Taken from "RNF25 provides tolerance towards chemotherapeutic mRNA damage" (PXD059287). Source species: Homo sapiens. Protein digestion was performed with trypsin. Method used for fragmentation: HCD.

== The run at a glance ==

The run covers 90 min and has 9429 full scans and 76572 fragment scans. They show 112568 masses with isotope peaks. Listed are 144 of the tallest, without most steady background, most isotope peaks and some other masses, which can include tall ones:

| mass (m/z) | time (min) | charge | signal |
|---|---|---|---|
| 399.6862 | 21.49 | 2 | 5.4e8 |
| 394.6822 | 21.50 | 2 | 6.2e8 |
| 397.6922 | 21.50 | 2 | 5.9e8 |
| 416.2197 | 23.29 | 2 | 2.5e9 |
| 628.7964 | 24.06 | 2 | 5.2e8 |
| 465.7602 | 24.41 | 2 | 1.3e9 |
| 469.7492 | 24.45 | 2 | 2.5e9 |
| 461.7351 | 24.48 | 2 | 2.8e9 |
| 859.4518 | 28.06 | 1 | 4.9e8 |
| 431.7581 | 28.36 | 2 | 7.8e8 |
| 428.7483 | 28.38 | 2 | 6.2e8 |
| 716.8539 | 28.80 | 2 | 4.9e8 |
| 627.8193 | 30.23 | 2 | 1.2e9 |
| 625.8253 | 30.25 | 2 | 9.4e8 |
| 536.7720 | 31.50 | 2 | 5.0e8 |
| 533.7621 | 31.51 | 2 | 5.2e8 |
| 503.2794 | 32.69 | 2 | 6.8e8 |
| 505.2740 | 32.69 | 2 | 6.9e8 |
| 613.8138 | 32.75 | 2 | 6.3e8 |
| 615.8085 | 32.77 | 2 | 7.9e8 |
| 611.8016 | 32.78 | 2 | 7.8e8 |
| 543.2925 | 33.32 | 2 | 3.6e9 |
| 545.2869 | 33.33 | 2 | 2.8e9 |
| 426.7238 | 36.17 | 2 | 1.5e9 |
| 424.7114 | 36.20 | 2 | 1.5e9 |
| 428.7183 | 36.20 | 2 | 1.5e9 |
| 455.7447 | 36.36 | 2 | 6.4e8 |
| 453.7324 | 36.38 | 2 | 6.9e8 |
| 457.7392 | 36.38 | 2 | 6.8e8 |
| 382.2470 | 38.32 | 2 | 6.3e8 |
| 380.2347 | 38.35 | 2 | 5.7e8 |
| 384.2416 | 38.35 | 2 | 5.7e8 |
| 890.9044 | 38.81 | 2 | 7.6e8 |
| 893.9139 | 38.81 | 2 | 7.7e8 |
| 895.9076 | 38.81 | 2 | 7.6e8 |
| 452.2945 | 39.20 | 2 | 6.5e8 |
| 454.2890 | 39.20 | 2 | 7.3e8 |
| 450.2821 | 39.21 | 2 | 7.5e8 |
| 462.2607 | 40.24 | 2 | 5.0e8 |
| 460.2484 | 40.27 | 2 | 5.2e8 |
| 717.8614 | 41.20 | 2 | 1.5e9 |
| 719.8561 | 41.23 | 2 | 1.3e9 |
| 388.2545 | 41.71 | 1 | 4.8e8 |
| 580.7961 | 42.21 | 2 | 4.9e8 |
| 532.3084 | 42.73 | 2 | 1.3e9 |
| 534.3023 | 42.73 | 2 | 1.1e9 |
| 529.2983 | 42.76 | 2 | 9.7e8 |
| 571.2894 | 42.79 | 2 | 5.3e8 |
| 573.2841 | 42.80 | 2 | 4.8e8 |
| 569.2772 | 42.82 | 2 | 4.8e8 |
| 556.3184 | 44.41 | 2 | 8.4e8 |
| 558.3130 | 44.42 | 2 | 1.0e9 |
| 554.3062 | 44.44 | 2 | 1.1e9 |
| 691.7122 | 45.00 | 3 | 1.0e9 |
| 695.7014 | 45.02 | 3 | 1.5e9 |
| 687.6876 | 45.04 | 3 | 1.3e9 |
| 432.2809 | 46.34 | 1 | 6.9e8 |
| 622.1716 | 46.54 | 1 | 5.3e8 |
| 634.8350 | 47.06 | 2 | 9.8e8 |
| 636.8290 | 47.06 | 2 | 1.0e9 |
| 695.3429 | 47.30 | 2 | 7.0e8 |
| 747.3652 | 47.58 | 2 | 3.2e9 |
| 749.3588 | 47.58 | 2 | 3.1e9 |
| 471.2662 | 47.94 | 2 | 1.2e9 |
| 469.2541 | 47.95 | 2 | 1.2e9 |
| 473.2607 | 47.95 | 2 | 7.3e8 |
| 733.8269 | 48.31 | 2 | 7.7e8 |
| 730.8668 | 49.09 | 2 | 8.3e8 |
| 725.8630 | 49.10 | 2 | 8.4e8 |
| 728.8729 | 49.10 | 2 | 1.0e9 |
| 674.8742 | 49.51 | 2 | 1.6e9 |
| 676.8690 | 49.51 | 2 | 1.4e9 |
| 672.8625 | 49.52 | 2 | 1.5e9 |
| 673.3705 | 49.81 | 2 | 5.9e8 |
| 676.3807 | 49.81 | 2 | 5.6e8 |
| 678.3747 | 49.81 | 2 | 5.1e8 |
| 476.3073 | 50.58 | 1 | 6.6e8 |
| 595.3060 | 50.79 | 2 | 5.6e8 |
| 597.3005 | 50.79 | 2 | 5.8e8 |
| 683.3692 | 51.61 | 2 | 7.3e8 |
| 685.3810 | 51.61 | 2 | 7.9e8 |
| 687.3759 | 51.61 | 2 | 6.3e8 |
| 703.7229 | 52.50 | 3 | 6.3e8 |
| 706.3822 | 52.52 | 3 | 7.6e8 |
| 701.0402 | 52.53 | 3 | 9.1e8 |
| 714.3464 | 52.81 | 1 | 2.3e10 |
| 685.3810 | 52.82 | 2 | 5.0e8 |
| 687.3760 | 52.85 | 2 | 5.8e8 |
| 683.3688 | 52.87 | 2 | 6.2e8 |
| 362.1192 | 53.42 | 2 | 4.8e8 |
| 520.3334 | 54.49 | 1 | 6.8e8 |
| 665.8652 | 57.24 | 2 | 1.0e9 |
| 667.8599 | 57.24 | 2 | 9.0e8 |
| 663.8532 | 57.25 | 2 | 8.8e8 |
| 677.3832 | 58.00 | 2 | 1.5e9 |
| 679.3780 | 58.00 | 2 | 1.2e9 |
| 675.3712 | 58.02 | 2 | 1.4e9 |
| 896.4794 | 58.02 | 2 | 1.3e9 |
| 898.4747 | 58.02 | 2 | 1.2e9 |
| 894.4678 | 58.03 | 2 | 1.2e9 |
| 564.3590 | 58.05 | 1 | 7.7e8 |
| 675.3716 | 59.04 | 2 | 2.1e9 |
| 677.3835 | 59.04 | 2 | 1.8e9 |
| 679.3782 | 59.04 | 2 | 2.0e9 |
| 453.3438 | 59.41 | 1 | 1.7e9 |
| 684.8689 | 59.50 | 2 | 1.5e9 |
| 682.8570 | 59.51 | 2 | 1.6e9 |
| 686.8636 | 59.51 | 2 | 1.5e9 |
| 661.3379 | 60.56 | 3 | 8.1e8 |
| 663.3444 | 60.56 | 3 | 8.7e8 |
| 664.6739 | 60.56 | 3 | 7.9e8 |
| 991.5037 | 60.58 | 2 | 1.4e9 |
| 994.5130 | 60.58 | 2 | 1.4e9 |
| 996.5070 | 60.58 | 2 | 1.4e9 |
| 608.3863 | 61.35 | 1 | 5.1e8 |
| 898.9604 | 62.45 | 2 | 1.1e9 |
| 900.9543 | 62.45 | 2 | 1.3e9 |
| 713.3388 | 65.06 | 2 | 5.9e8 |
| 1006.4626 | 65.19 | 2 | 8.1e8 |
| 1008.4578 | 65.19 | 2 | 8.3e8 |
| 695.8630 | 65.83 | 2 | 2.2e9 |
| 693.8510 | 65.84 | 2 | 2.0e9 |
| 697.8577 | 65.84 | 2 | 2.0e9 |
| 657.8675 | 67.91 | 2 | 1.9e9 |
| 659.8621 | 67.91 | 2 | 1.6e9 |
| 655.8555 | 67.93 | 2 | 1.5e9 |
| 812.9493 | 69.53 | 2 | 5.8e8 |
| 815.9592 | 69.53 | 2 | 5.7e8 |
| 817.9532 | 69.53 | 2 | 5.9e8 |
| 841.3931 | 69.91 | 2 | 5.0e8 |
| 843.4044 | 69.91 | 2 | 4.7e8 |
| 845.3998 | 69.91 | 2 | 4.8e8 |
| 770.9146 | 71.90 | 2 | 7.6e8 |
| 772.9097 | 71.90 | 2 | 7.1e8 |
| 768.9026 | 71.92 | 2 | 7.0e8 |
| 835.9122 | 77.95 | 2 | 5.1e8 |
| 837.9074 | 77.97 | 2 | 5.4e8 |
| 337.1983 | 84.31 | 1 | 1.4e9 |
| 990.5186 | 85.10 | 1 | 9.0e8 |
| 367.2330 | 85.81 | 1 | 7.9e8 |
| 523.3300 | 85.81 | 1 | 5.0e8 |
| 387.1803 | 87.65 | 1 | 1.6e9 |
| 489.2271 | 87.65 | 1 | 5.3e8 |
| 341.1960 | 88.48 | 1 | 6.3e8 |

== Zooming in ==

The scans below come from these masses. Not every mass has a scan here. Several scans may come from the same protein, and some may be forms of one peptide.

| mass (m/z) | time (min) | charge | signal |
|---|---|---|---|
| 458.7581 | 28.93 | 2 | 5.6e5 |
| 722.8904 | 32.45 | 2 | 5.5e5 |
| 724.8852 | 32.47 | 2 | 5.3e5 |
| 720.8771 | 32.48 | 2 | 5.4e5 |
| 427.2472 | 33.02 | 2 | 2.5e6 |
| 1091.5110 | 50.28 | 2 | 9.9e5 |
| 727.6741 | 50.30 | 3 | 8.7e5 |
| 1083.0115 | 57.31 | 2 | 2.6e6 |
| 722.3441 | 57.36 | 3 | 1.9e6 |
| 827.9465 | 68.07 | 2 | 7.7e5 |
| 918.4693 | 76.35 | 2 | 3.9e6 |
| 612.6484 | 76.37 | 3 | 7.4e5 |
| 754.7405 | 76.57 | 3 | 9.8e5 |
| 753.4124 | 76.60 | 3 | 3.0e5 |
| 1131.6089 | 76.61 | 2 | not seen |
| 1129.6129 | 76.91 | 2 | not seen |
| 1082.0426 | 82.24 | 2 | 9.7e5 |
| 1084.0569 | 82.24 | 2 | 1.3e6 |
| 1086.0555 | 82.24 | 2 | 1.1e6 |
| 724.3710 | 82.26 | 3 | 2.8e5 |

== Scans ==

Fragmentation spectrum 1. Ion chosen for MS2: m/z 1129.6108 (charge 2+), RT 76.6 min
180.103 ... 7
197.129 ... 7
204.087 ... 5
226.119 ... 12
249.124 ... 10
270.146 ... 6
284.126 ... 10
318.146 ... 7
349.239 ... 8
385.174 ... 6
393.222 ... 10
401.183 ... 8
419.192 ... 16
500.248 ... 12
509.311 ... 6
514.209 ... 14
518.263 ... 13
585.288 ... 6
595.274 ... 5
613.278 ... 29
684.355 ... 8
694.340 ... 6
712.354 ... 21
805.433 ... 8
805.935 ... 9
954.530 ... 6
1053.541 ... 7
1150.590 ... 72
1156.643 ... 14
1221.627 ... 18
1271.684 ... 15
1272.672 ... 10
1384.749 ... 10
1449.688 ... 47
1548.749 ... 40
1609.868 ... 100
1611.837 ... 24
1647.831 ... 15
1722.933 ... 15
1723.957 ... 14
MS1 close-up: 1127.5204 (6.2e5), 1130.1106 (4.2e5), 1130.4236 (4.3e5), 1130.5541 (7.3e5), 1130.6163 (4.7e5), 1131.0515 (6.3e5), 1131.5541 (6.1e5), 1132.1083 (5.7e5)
ID: TFSTVLPQIDTTGQLFVQTR[+6.0201]
Estimated confidence: 0.90
Interpreted peaks: 509.31: y4, 954.53: y8, 1156.64: y10 +TT, 1271.68: y11 +D, 1384.75: y12 +I, 1609.87: y14 +PQ, 805.43: y14(2+), 1722.93: y15 +L, 249.12: b2 +TF, 393.22: y3-NH3, 684.36: y12-NH3(2+), 318.15: b3-H2O, 419.19: b4-H2O, 518.26: b5-H2O, 805.94: y14(2+) isotope

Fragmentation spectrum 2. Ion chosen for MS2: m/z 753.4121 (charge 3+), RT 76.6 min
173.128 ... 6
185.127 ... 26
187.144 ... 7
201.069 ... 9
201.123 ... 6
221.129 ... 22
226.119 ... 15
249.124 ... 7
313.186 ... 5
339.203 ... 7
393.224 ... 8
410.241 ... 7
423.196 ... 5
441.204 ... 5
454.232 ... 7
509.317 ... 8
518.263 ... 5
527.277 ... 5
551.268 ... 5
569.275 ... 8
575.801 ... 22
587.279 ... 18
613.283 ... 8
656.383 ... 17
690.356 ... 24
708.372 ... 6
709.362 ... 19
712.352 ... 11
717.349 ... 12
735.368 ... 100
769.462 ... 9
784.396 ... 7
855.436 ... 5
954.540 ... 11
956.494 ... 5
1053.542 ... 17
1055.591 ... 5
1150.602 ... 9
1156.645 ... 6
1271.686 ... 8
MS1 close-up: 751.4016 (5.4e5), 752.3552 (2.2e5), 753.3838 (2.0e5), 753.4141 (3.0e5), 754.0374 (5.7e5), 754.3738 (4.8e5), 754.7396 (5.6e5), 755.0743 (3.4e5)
The same neutral mass as scan 1, in a different charge state and at about the same time. The peaks in common include that scan's b2, y4, y8, y10 and y11.
ID: TFSTVLPQIDTTGQLFVQTR[+6.0201]
Estimated confidence: 0.90
Interpreted peaks: 410.24: y3 +QTR[+6.0201], 509.32: y4 +V, 656.38: y5 +F, 769.46: y6 +L, 954.54: y8 +GQ, 1055.59: y9 +T, 1156.65: y10 +T, 1271.69: y11 +D, 249.12: b2 +TF, 393.22: y3-NH3, 518.26: b5-H2O, 221.13: a2, 339.20: internal LPQ, 454.23: internal PQID

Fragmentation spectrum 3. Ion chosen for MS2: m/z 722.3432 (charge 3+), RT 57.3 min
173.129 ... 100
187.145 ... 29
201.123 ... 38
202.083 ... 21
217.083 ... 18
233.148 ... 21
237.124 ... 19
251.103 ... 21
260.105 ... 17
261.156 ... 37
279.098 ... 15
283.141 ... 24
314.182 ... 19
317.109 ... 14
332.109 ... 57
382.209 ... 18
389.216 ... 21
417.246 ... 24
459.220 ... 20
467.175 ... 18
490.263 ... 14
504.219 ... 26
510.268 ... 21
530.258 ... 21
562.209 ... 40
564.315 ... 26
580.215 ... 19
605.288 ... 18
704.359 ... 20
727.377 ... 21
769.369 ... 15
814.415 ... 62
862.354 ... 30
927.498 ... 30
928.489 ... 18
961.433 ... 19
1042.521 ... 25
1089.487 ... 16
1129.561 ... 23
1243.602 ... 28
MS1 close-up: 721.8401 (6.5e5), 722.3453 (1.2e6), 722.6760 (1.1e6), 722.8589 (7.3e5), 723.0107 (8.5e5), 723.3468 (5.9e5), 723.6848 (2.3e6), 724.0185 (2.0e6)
ID: GGYGGGMPANVQMQLVDTK[+114.0429]AG
Estimated confidence: 0.90
Interpreted peaks: 389.22: y3 +K[+114.0429]AG, 490.26: y4 +T, 605.29: y5 +D, 704.36: y6 +V, 580.22: b7, 862.35: b10 +PAN, 961.43: b11 +V, 1089.49: b12 +Q, 237.12: y4-NH3(2+), 927.50: y8-H2O, 928.49: y8-NH3, 530.26: y9-NH3(2+), 260.11: b3-H2O, 562.21: b7-H2O, 283.14: internal PAN, 382.21: internal PANV, 459.22: internal DTK[+114.0429], 510.27: internal PANVQ
Likely co-fragmented peptide: SLNSDISYFGVGGK, 2+, precursor 722.36. Ions: 201.12: b2, 261.16: y3, 417.25: y5, 564.32: y6, 727.38: y7, 814.42: y8, 1042.52: y10, 1129.56: y11, 1243.60: y12

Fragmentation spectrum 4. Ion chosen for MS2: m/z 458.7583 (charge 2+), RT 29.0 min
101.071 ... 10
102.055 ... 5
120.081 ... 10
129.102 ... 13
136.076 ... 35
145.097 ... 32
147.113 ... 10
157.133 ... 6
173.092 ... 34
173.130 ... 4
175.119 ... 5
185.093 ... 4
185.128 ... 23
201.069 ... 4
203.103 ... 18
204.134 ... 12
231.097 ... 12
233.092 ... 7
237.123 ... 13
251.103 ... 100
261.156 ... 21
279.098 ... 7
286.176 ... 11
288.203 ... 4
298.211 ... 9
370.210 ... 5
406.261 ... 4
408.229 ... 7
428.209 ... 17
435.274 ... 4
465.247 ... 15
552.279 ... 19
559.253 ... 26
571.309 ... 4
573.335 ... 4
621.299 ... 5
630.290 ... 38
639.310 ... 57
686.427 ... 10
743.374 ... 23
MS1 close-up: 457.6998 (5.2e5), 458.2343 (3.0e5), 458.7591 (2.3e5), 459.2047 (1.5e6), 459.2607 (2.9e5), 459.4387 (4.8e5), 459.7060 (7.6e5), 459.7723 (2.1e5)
ID: TELQQIGK
Estimated confidence: 0.90
Interpreted peaks: 147.11: y1 +K, 204.13: y2 +G, 573.34: y5 +QQI, 686.43: y6 +L, 231.10: b2 +TE, 129.10: y1-H2O, 203.10: a2, 101.07: immonium Q, 102.06: immonium E
Likely co-fragmented peptide: DYSSGFGGK, 2+, precursor 459.20. Ions: 261.16: y3, 279.10: b2, 465.25: y5, 552.28: y6, 639.31: y7

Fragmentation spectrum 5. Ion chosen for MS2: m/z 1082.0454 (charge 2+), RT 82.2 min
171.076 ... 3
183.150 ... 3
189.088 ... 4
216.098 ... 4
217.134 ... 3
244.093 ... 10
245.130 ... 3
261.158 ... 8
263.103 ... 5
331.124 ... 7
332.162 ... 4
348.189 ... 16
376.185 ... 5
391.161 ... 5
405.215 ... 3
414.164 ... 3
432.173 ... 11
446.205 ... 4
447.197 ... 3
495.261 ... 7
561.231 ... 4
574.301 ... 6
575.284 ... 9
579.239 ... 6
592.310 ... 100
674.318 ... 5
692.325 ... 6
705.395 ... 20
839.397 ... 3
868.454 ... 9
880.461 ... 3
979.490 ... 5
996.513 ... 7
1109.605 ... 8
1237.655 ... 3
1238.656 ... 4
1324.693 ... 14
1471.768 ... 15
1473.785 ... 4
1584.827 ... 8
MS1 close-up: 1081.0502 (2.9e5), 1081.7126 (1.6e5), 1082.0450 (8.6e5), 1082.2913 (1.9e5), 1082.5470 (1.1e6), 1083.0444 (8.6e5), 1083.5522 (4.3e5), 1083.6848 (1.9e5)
ID: TSQDFLFSQLQYLPFSNK
Estimated confidence: 0.99
Interpreted peaks: 261.16: y2 +NK, 348.19: y3 +S, 495.26: y4 +F, 592.31: y5 +P, 705.40: y6 +L, 868.45: y7 +Y, 996.51: y8 +Q, 1109.61: y9 +L, 1237.66: y10 +Q, 1324.69: y11 +S, 1471.77: y12 +F, 1584.83: y13 +L, 189.09: b2 +TS, 432.17: b4 +QD, 579.24: b5 +F, 692.33: b6 +L, 839.40: b7 +F, 574.30: y5-H2O, 575.28: y5-NH3, 979.49: y8-NH3, 171.08: b2-H2O, 414.16: b4-H2O, 561.23: b5-H2O, 674.32: b6-H2O, 216.10: internal SQ, 217.13: internal PF-CO, 244.09: internal QD, 245.13: internal PF, 263.10: internal DF, 331.12: internal SQD, 332.16: internal PFS, 376.19: internal DFL, 391.16: internal QDF, 405.22: internal LQY, 446.21: internal PFSN, 1238.66: y10 isotope

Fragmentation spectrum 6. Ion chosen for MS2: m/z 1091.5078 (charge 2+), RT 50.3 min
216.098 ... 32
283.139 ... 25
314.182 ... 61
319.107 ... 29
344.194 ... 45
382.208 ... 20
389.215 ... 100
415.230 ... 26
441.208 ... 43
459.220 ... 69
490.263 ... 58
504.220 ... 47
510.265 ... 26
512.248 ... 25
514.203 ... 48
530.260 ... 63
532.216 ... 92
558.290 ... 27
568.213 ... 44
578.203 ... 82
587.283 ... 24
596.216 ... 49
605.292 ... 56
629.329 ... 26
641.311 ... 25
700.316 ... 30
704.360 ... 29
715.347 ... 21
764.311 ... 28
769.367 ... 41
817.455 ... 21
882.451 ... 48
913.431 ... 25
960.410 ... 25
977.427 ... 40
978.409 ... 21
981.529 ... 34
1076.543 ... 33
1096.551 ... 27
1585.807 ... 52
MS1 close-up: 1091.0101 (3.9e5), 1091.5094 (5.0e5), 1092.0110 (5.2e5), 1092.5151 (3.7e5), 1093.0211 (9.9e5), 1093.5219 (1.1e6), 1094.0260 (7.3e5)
ID: GGYGGGM[+15.9949]PANVQMQLVDTK[+114.0429]AG selected as M+1
Estimated confidence: 0.90
Interpreted peaks: 389.22: y3 +K[+114.0429]AG, 490.26: y4 +T, 605.29: y5 +D, 704.36: y6 +V, 817.46: y7 +L, 1076.54: y9 +MQ, 1585.81: y14, 596.22: b7, 764.31: b9 +PA, 977.43: b11 +NV, 587.28: y5-H2O, 532.22: b7-CH4SO, 578.20: b7-H2O, 283.14: internal PAN, 319.11: internal GGGM[+15.9949], 382.21: internal PANV, 415.23: internal TK[+114.0429]A, 441.21: internal DTK[+114.0429]-H2O, 459.22: internal DTK[+114.0429], 530.26: internal DTK[+114.0429]A, 558.29: internal VDTK[+114.0429], 641.31: internal PANVQM

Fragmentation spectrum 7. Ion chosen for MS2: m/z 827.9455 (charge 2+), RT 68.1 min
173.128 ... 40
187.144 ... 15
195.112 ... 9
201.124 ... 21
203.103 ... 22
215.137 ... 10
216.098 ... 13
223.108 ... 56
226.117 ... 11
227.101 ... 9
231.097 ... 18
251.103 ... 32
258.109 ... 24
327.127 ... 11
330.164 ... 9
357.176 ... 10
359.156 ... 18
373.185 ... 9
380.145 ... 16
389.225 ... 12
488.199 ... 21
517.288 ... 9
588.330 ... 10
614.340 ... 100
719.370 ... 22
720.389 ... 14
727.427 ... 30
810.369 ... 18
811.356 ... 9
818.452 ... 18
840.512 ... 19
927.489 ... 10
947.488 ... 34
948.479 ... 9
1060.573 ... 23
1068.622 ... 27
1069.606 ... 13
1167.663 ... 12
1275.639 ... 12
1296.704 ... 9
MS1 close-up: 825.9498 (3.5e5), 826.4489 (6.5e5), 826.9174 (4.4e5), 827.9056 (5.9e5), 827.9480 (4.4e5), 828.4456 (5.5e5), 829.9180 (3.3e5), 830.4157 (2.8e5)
ID: TEQEVDIILPQFSK[+8.0142]
Estimated confidence: 0.99
Interpreted peaks: 389.23: y3 +FSK[+8.0142], 517.29: y4 +Q, 614.34: y5 +P, 727.43: y6 +L, 840.51: y7 +I, 1068.62: y9 +DI, 231.10: b2 +TE, 359.16: b3 +Q, 488.20: b4 +E, 203.10: a2, 357.18: internal QEV, 373.19: internal PQF

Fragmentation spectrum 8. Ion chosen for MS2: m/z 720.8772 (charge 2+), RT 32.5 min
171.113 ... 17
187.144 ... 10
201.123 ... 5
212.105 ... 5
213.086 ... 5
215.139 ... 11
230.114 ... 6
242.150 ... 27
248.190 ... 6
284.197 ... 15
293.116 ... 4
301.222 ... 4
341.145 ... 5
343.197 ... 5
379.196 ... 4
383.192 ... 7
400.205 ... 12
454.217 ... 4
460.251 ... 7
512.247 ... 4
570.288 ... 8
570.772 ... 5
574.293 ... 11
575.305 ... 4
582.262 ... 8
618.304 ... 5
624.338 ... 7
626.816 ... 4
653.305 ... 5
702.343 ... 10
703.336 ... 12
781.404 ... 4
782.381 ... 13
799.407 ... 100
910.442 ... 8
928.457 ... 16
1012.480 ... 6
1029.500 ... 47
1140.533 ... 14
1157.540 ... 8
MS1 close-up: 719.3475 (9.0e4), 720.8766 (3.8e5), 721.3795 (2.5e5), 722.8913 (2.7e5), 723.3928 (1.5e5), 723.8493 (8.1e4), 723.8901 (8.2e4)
ID: GLLQTEPQNNQAK
Estimated confidence: 0.99
Interpreted peaks: 460.25: y4, 574.29: y5 +N, 702.34: y6 +Q, 799.41: y7 +P, 400.21: y7(2+), 928.46: y8 +E, 1029.50: y9 +T, 1157.54: y10 +Q, 171.11: b2 +GL, 284.20: b3 +L, 201.12: y2-NH3, 782.38: y7-NH3, 910.44: y8-H2O, 1012.48: y9-NH3, 1140.53: y10-NH3, 570.77: y10-NH3(2+), 626.82: y11-H2O(2+), 624.34: b6-H2O, 212.11: internal QT-H2O, 230.11: internal QT, 242.15: internal LQ, 343.20: internal LQT, 582.26: internal PQNNQ, 653.31: internal PQNNQA

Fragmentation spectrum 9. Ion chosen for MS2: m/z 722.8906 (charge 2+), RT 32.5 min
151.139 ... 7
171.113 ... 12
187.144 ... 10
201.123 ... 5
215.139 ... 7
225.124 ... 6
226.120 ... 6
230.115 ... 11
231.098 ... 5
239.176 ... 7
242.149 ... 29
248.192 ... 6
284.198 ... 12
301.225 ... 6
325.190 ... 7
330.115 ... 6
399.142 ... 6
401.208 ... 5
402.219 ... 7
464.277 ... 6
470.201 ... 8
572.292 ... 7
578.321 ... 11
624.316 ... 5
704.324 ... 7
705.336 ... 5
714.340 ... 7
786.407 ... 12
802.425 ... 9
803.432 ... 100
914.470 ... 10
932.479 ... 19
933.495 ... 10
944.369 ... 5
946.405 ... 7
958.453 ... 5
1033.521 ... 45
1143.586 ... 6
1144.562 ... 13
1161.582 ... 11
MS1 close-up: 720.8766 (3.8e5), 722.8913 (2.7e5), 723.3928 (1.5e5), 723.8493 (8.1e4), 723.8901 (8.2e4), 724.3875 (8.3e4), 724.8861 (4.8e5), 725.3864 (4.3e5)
Compared with scan 8, the neutral mass is about 4.03 Da heavier. The peaks in common include scan 8's b2 and b3. Shifted by that mass, divided by the ion's charge: that scan's y4 to 464.28, y5 to 578.32, y7 to 803.43, y7(2+) to 402.22, y8 to 932.48.
ID: GLLQTEPQNNQAK[+4.0251]
Estimated confidence: 0.99
Interpreted peaks: 151.14: y1 +K[+4.0251], 464.28: y4 +NQA, 578.32: y5 +N, 803.43: y7 +PQ, 402.22: y7(2+), 932.48: y8 +E, 1033.52: y9 +T, 1161.58: y10 +Q, 171.11: b2 +GL, 284.20: b3 +L, 786.41: y7-NH3, 914.47: y8-H2O, 1144.56: y10-NH3, 572.29: y10-H2O(2+), 226.12: internal PQ, 230.12: internal QT, 231.10: internal TE, 242.15: internal LQ

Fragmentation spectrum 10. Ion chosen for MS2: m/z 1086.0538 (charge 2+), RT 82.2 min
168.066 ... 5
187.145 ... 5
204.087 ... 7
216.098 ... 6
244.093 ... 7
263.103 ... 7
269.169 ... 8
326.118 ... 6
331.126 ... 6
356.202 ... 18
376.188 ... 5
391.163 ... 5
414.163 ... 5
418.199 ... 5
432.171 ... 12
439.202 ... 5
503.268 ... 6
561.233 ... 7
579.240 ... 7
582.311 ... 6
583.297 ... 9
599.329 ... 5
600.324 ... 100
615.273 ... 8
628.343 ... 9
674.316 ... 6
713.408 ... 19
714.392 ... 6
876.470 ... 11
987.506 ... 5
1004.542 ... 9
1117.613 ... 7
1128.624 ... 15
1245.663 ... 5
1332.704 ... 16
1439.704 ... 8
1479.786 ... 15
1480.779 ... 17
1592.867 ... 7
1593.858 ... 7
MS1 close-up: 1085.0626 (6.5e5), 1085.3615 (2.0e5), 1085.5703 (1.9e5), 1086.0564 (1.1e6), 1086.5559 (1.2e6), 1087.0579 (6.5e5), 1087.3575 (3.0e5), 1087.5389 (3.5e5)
Compared with scan 5, this peptide measures about 8.02 Da heavier. Shared peaks include that scan's b4 and b5. Moved by the same mass: scan 5's y2 to 269.17, y3 to 356.20, y4 to 503.27, y5 to 600.32, y6 to 713.41.
ID: TSQDFLFSQLQYLPFSNK[+8.0142]
Estimated confidence: 0.99
Interpreted peaks: 269.17: y2 +NK[+8.0142], 356.20: y3 +S, 503.27: y4 +F, 600.32: y5 +P, 713.41: y6 +L, 876.47: y7 +Y, 1117.61: y9 +LQ, 1245.66: y10 +Q, 1332.70: y11 +S, 1479.79: y12 +F, 1592.87: y13 +L, 432.17: b4, 579.24: b5 +F, 582.31: y5-H2O, 583.30: y5-NH3, 987.51: y8-NH3, 414.16: b4-H2O, 561.23: b5-H2O, 674.32: b6-H2O, 216.10: internal SQ, 244.09: internal QD, 263.10: internal DF, 331.13: internal SQD, 376.19: internal DFL, 391.16: internal QDF, 1480.78: y12 isotope, 1593.86: y13 isotope

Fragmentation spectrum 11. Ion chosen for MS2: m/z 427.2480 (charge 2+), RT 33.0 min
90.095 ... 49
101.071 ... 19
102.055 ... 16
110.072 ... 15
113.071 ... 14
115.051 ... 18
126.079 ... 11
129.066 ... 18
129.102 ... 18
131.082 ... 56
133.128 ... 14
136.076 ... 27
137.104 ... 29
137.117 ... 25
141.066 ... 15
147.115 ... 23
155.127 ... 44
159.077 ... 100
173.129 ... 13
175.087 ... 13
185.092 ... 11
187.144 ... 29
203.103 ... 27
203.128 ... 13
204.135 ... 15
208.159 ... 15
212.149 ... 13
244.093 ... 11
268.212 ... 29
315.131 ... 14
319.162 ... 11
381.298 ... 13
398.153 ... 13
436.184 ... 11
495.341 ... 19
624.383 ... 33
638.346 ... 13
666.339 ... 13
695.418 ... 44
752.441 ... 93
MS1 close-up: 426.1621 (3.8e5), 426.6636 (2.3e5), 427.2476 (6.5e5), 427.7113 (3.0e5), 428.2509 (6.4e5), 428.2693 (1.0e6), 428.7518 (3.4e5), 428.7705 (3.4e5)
ID: TGAENLLK[+8.0142]
Estimated confidence: 0.99
Interpreted peaks: 155.13: y1 +K[+8.0142], 268.21: y2 +L, 381.30: y3 +L, 495.34: y4 +N, 624.38: y5 +E, 695.42: y6 +A, 752.44: y7 +G, 159.08: b2 +TG, 137.12: y1-H2O, 141.07: b2-H2O, 131.08: a2, 101.07: internal GA-CO, 129.07: internal GA, 244.09: internal EN, 315.13: internal AEN, 102.06: immonium E

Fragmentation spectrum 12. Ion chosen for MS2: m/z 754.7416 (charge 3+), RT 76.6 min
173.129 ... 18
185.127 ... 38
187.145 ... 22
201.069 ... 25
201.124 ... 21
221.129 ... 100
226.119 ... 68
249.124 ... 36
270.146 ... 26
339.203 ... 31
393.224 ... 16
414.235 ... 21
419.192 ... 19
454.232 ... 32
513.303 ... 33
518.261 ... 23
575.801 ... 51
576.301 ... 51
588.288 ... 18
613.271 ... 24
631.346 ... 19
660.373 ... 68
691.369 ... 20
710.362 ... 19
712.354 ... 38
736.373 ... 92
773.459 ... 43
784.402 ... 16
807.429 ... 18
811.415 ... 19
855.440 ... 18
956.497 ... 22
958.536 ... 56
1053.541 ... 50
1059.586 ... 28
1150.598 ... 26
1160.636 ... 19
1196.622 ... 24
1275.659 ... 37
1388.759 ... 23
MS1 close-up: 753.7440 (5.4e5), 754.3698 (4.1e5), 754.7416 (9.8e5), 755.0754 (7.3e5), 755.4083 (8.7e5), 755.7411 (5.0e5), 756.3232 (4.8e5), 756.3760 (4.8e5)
Compared with scan 2, this peptide measures about 3.99 Da heavier. Recurring here: that scan's b2. Moved by the same mass: that scan's y3 to 414.24, y4 to 513.30, y5 to 660.37, y6 to 773.46, y8 to 958.54.
ID: TFSTVLPQIDTTGQLFVQTR[+10.0083]
Estimated confidence: 0.99
Interpreted peaks: 185.13: y1 +R[+10.0083], 414.24: y3 +QT, 513.30: y4 +V, 660.37: y5 +F, 773.46: y6 +L, 958.54: y8 +GQ, 1059.59: y9 +T, 1160.64: y10 +T, 1275.66: y11 +D, 1388.76: y12 +I, 807.43: y14(2+) +PQ, 249.12: b2 +TF, 419.19: b4-H2O, 518.26: b5-H2O, 631.35: b6-H2O, 221.13: a2, 173.13: internal TV-CO, 201.12: internal TV, 226.12: internal PQ, 339.20: internal LPQ, 454.23: internal PQID

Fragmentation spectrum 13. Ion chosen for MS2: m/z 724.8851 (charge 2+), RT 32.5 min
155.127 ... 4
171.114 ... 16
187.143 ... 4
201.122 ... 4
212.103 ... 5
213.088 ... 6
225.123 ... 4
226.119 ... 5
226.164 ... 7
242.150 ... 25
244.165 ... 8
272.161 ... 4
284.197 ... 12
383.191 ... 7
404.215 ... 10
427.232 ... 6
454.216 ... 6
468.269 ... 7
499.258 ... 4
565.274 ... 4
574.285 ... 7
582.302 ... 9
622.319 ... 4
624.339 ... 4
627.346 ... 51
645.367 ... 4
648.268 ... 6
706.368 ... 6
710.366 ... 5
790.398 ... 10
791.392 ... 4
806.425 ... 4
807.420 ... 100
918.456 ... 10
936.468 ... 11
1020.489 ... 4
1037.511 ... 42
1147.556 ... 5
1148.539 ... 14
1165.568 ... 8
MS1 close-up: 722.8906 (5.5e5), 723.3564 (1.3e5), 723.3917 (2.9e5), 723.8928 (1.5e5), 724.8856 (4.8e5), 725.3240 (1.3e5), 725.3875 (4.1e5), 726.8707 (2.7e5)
Against scan 8, this peptide measures about 8.02 Da heavier. Shared peaks include scan 8's b2 and b3. Moved by the same mass, divided by the ion's charge: that scan's y4 to 468.27, y6 to 710.37, y7 to 807.42, y7(2+) to 404.22, y8 to 936.47.
ID: GLLQTEPQNNQAK[+8.0142]
Estimated confidence: 0.99
Interpreted peaks: 155.13: y1 +K[+8.0142], 226.16: y2 +A, 468.27: y4 +NQ, 710.37: y6 +QN, 807.42: y7 +P, 404.22: y7(2+), 936.47: y8 +E, 1037.51: y9 +T, 1165.57: y10 +Q, 171.11: b2 +GL, 284.20: b3 +L, 790.40: y7-NH3, 918.46: y8-H2O, 1020.49: y9-NH3, 1147.56: y10-H2O, 1148.54: y10-NH3, 574.29: y10-H2O(2+), 624.34: b6-H2O, 226.12: internal PQ, 242.15: internal LQ

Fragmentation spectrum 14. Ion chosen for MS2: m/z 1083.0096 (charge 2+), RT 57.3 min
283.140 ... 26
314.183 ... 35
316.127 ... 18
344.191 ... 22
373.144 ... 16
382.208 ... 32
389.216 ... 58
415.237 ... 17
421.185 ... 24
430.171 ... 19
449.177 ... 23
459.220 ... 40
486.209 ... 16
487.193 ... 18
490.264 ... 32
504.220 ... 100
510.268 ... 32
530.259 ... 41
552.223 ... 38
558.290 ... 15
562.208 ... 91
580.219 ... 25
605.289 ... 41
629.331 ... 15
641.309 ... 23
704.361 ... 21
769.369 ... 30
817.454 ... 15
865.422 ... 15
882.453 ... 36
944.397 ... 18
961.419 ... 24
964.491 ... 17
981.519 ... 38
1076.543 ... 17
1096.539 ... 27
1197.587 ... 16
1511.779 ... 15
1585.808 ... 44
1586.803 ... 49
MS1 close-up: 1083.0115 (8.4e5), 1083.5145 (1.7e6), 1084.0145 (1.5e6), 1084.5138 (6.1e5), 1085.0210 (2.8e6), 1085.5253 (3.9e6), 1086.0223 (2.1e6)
Same neutral mass as scan 3, in a different charge state and at about the same time. Shared peaks include that scan's b7, b11, y3, y4, y5 and y6.
ID: GGYGGGMPANVQMQLVDTK[+114.0429]AG
Estimated confidence: 0.90
Interpreted peaks: 389.22: y3 +K[+114.0429]AG, 490.26: y4 +T, 605.29: y5 +D, 704.36: y6 +V, 817.45: y7 +L, 1076.54: y9 +MQ, 1585.81: y14, 449.18: b6, 580.22: b7 +M, 961.42: b11, 562.21: b7-H2O, 944.40: b11-NH3, 421.19: a6, 552.22: a7, 283.14: internal PAN, 382.21: internal PANV, 459.22: internal DTK[+114.0429], 510.27: internal PANVQ, 530.26: internal DTK[+114.0429]A, 558.29: internal VDTK[+114.0429], 641.31: internal PANVQM, 1586.80: y14 isotope

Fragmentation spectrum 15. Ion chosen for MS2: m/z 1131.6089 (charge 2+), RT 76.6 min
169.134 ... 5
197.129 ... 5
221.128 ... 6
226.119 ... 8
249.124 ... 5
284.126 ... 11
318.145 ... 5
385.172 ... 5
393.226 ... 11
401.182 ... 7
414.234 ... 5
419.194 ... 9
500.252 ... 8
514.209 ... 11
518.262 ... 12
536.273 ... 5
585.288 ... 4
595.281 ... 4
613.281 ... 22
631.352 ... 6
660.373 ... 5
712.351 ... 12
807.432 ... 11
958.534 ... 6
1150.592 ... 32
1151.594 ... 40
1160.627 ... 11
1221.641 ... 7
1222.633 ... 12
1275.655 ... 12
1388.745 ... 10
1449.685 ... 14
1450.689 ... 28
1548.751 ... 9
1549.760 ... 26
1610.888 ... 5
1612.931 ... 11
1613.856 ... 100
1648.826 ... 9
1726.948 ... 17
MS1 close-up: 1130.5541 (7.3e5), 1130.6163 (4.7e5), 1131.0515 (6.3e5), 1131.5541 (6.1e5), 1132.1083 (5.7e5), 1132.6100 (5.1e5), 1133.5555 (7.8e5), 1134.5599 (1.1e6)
The same neutral mass as scan 12, at another charge and at about the same time. Recurring here: scan 12's b2, y3, y5, y8, y10, y11, y12 and y14(2+).
ID: TFSTVLPQIDTTGQLFVQTR[+10.0083]
Estimated confidence: 0.90
Interpreted peaks: 414.23: y3 +QTR[+10.0083], 660.37: y5 +FV, 958.53: y8 +GQL, 1160.63: y10 +TT, 1275.66: y11 +D, 1388.75: y12 +I, 1613.86: y14 +PQ, 807.43: y14(2+), 1726.95: y15 +L, 249.12: b2 +TF, 536.27: b5 +STV, 318.15: b3-H2O, 419.19: b4-H2O, 518.26: b5-H2O, 631.35: b6-H2O, 221.13: a2, 226.12: internal PQ

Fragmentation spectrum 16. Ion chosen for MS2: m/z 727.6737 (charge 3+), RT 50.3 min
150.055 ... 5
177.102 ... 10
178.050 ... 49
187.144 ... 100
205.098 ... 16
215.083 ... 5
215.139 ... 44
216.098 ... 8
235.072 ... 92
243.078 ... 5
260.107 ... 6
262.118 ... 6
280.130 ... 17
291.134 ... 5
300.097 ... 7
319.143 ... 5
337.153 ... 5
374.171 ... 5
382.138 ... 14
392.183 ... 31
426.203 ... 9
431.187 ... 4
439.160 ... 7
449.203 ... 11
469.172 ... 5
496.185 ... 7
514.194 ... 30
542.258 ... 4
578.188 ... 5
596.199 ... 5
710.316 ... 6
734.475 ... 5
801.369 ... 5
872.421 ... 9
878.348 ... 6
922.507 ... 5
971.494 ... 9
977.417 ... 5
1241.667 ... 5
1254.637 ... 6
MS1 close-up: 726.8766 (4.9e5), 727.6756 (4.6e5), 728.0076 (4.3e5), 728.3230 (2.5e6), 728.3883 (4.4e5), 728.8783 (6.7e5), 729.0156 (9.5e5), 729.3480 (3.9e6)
ID: GGYGGGM[+15.9949]PANVQMQLVDTK[+114.0429]AG
Estimated confidence: 0.60
Interpreted peaks: 878.35: b10, 977.42: b11 +V, 260.11: b3-H2O

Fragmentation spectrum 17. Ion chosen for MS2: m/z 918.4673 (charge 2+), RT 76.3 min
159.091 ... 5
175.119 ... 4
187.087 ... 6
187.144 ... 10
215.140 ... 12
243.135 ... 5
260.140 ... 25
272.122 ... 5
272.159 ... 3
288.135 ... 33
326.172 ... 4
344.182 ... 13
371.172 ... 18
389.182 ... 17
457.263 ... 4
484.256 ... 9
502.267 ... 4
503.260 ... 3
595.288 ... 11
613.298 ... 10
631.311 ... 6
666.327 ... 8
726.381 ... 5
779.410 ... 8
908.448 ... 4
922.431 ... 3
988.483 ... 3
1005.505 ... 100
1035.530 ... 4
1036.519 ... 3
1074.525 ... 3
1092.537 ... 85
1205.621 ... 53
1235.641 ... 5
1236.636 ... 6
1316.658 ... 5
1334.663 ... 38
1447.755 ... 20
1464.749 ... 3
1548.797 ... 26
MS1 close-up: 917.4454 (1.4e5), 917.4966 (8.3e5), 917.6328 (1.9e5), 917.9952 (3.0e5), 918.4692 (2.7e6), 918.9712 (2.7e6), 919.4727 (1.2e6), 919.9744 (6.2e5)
ID: TWTLELSPELASMTTR
Estimated confidence: 0.99
Interpreted peaks: 175.12: y1 +R, 595.29: y5, 666.33: y6 +A, 779.41: y7 +L, 908.45: y8 +E, 1005.51: y9 +P, 503.26: y9(2+), 1092.54: y10 +S, 1205.62: y11 +L, 1334.66: y12 +E, 1447.76: y13 +L, 1548.80: y14 +T, 288.14: b2 +TW, 389.18: b3 +T, 502.27: b4 +L, 631.31: b5 +E, 988.48: y9-NH3, 1074.53: y10-H2O, 1316.66: y12-H2O, 371.17: b3-H2O, 484.26: b4-H2O, 613.30: b5-H2O, 726.38: b6-H2O, 260.14: a2, 187.14: internal TL-CO, 215.14: internal TL, 243.14: internal LE, 272.16: internal LAS, 326.17: internal TLE-H2O, 344.18: internal TLE, 457.26: internal TLEL, 159.09: immonium W

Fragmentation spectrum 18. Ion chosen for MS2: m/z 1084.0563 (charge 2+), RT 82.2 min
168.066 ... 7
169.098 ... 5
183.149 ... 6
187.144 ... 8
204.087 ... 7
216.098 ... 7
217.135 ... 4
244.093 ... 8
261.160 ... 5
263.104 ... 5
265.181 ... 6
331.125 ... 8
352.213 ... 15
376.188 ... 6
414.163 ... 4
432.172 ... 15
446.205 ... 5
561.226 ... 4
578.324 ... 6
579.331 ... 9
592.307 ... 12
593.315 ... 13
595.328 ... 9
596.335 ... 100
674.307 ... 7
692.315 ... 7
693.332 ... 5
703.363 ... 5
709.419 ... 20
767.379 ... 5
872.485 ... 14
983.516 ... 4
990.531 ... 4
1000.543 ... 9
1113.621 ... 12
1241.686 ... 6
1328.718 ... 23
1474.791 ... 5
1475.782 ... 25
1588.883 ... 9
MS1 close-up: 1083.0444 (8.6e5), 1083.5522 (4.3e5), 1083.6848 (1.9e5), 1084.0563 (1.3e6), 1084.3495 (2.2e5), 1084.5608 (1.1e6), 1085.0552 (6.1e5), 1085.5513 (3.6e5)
Compared with scan 5, this peptide measures about 4.02 Da heavier. Recurring here: scan 5's b4. Moved by the same mass: that scan's y2 to 265.18, y3 to 352.21, y5 to 596.34, y6 to 709.42, y7 to 872.49.
ID: TSQDFLFSQLQYLPFSNK[+4.0251]
Estimated confidence: 0.99
Interpreted peaks: 265.18: y2 +NK[+4.0251], 352.21: y3 +S, 596.34: y5 +PF, 709.42: y6 +L, 872.49: y7 +Y, 1000.54: y8 +Q, 1113.62: y9 +L, 1241.69: y10 +Q, 1328.72: y11 +S, 1475.78: y12 +F, 1588.88: y13 +L, 432.17: b4, 578.32: y5-H2O, 983.52: y8-NH3, 414.16: b4-H2O, 561.23: b5-H2O, 216.10: internal SQ, 244.09: internal QD, 261.16: internal FL, 263.10: internal DF, 331.13: internal SQD, 376.19: internal DFL, 446.21: internal PFSN

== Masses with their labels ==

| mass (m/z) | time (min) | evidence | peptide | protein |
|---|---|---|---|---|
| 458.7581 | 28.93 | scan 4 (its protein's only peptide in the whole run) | TELQQIGK | TUT4 (rests on one peptide) |
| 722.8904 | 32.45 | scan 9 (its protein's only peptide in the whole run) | GLLQTEPQNNQAK[+4.0251] | FIS1 (rests on one peptide) |
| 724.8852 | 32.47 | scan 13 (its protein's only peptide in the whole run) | GLLQTEPQNNQAK[+8.0142] | FIS1 (rests on one peptide) |
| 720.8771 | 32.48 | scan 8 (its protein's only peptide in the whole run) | GLLQTEPQNNQAK | FIS1 (rests on one peptide) |
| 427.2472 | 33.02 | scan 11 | TGAENLLK[+8.0142] | RHPN2 |
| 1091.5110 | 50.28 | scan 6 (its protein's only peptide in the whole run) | GGYGGGM[+15.9949]PANVQMQLVDTK[+114.0429]AG selected as M+1 | CDC42SE2 (rests on one peptide) |
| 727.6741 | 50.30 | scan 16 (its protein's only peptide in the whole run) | GGYGGGM[+15.9949]PANVQMQLVDTK[+114.0429]AG (uncertain) | CDC42SE2, if the peptide is right (rests on one peptide) |
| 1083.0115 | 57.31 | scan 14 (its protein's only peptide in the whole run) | GGYGGGMPANVQMQLVDTK[+114.0429]AG | CDC42SE2 (rests on one peptide) |
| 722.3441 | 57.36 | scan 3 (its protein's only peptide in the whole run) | GGYGGGMPANVQMQLVDTK[+114.0429]AG | CDC42SE2 (rests on one peptide) |
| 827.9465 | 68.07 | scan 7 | TEQEVDIILPQFSK[+8.0142] | RHPN2 |
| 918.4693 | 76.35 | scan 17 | TWTLELSPELASMTTR | NUP205 |
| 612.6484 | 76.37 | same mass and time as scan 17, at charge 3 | TWTLELSPELASMTTR | NUP205 |
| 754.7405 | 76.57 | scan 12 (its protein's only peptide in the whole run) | TFSTVLPQIDTTGQLFVQTR[+10.0083] | ACAD11 (rests on one peptide) |
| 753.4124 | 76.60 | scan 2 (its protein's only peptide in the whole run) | TFSTVLPQIDTTGQLFVQTR[+6.0201] | ACAD11 (rests on one peptide) |
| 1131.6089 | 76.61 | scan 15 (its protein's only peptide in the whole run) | TFSTVLPQIDTTGQLFVQTR[+10.0083] | ACAD11 (rests on one peptide) |
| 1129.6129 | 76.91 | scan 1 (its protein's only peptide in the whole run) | TFSTVLPQIDTTGQLFVQTR[+6.0201] | ACAD11 (rests on one peptide) |
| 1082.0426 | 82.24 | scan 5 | TSQDFLFSQLQYLPFSNK | NUP205 |
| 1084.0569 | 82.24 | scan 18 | TSQDFLFSQLQYLPFSNK[+4.0251] | NUP205 |
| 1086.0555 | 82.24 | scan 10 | TSQDFLFSQLQYLPFSNK[+8.0142] | NUP205 |
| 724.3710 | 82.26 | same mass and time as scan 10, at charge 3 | TSQDFLFSQLQYLPFSNK[+8.0142] | NUP205 |

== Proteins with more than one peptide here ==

- Scans 5, 10, 17 and 18: 2 peptides of Nuclear pore complex protein Nup205 (NUP205, Q92621). These scans cover residues 157-172 and 1086-1103 of its 2012 residues.
- Scans 7 and 11: 2 peptides of Rhophilin-2 (RHPN2, Q8IUC4). These scans cover residues 55-62 and 476-489 of its 686 residues.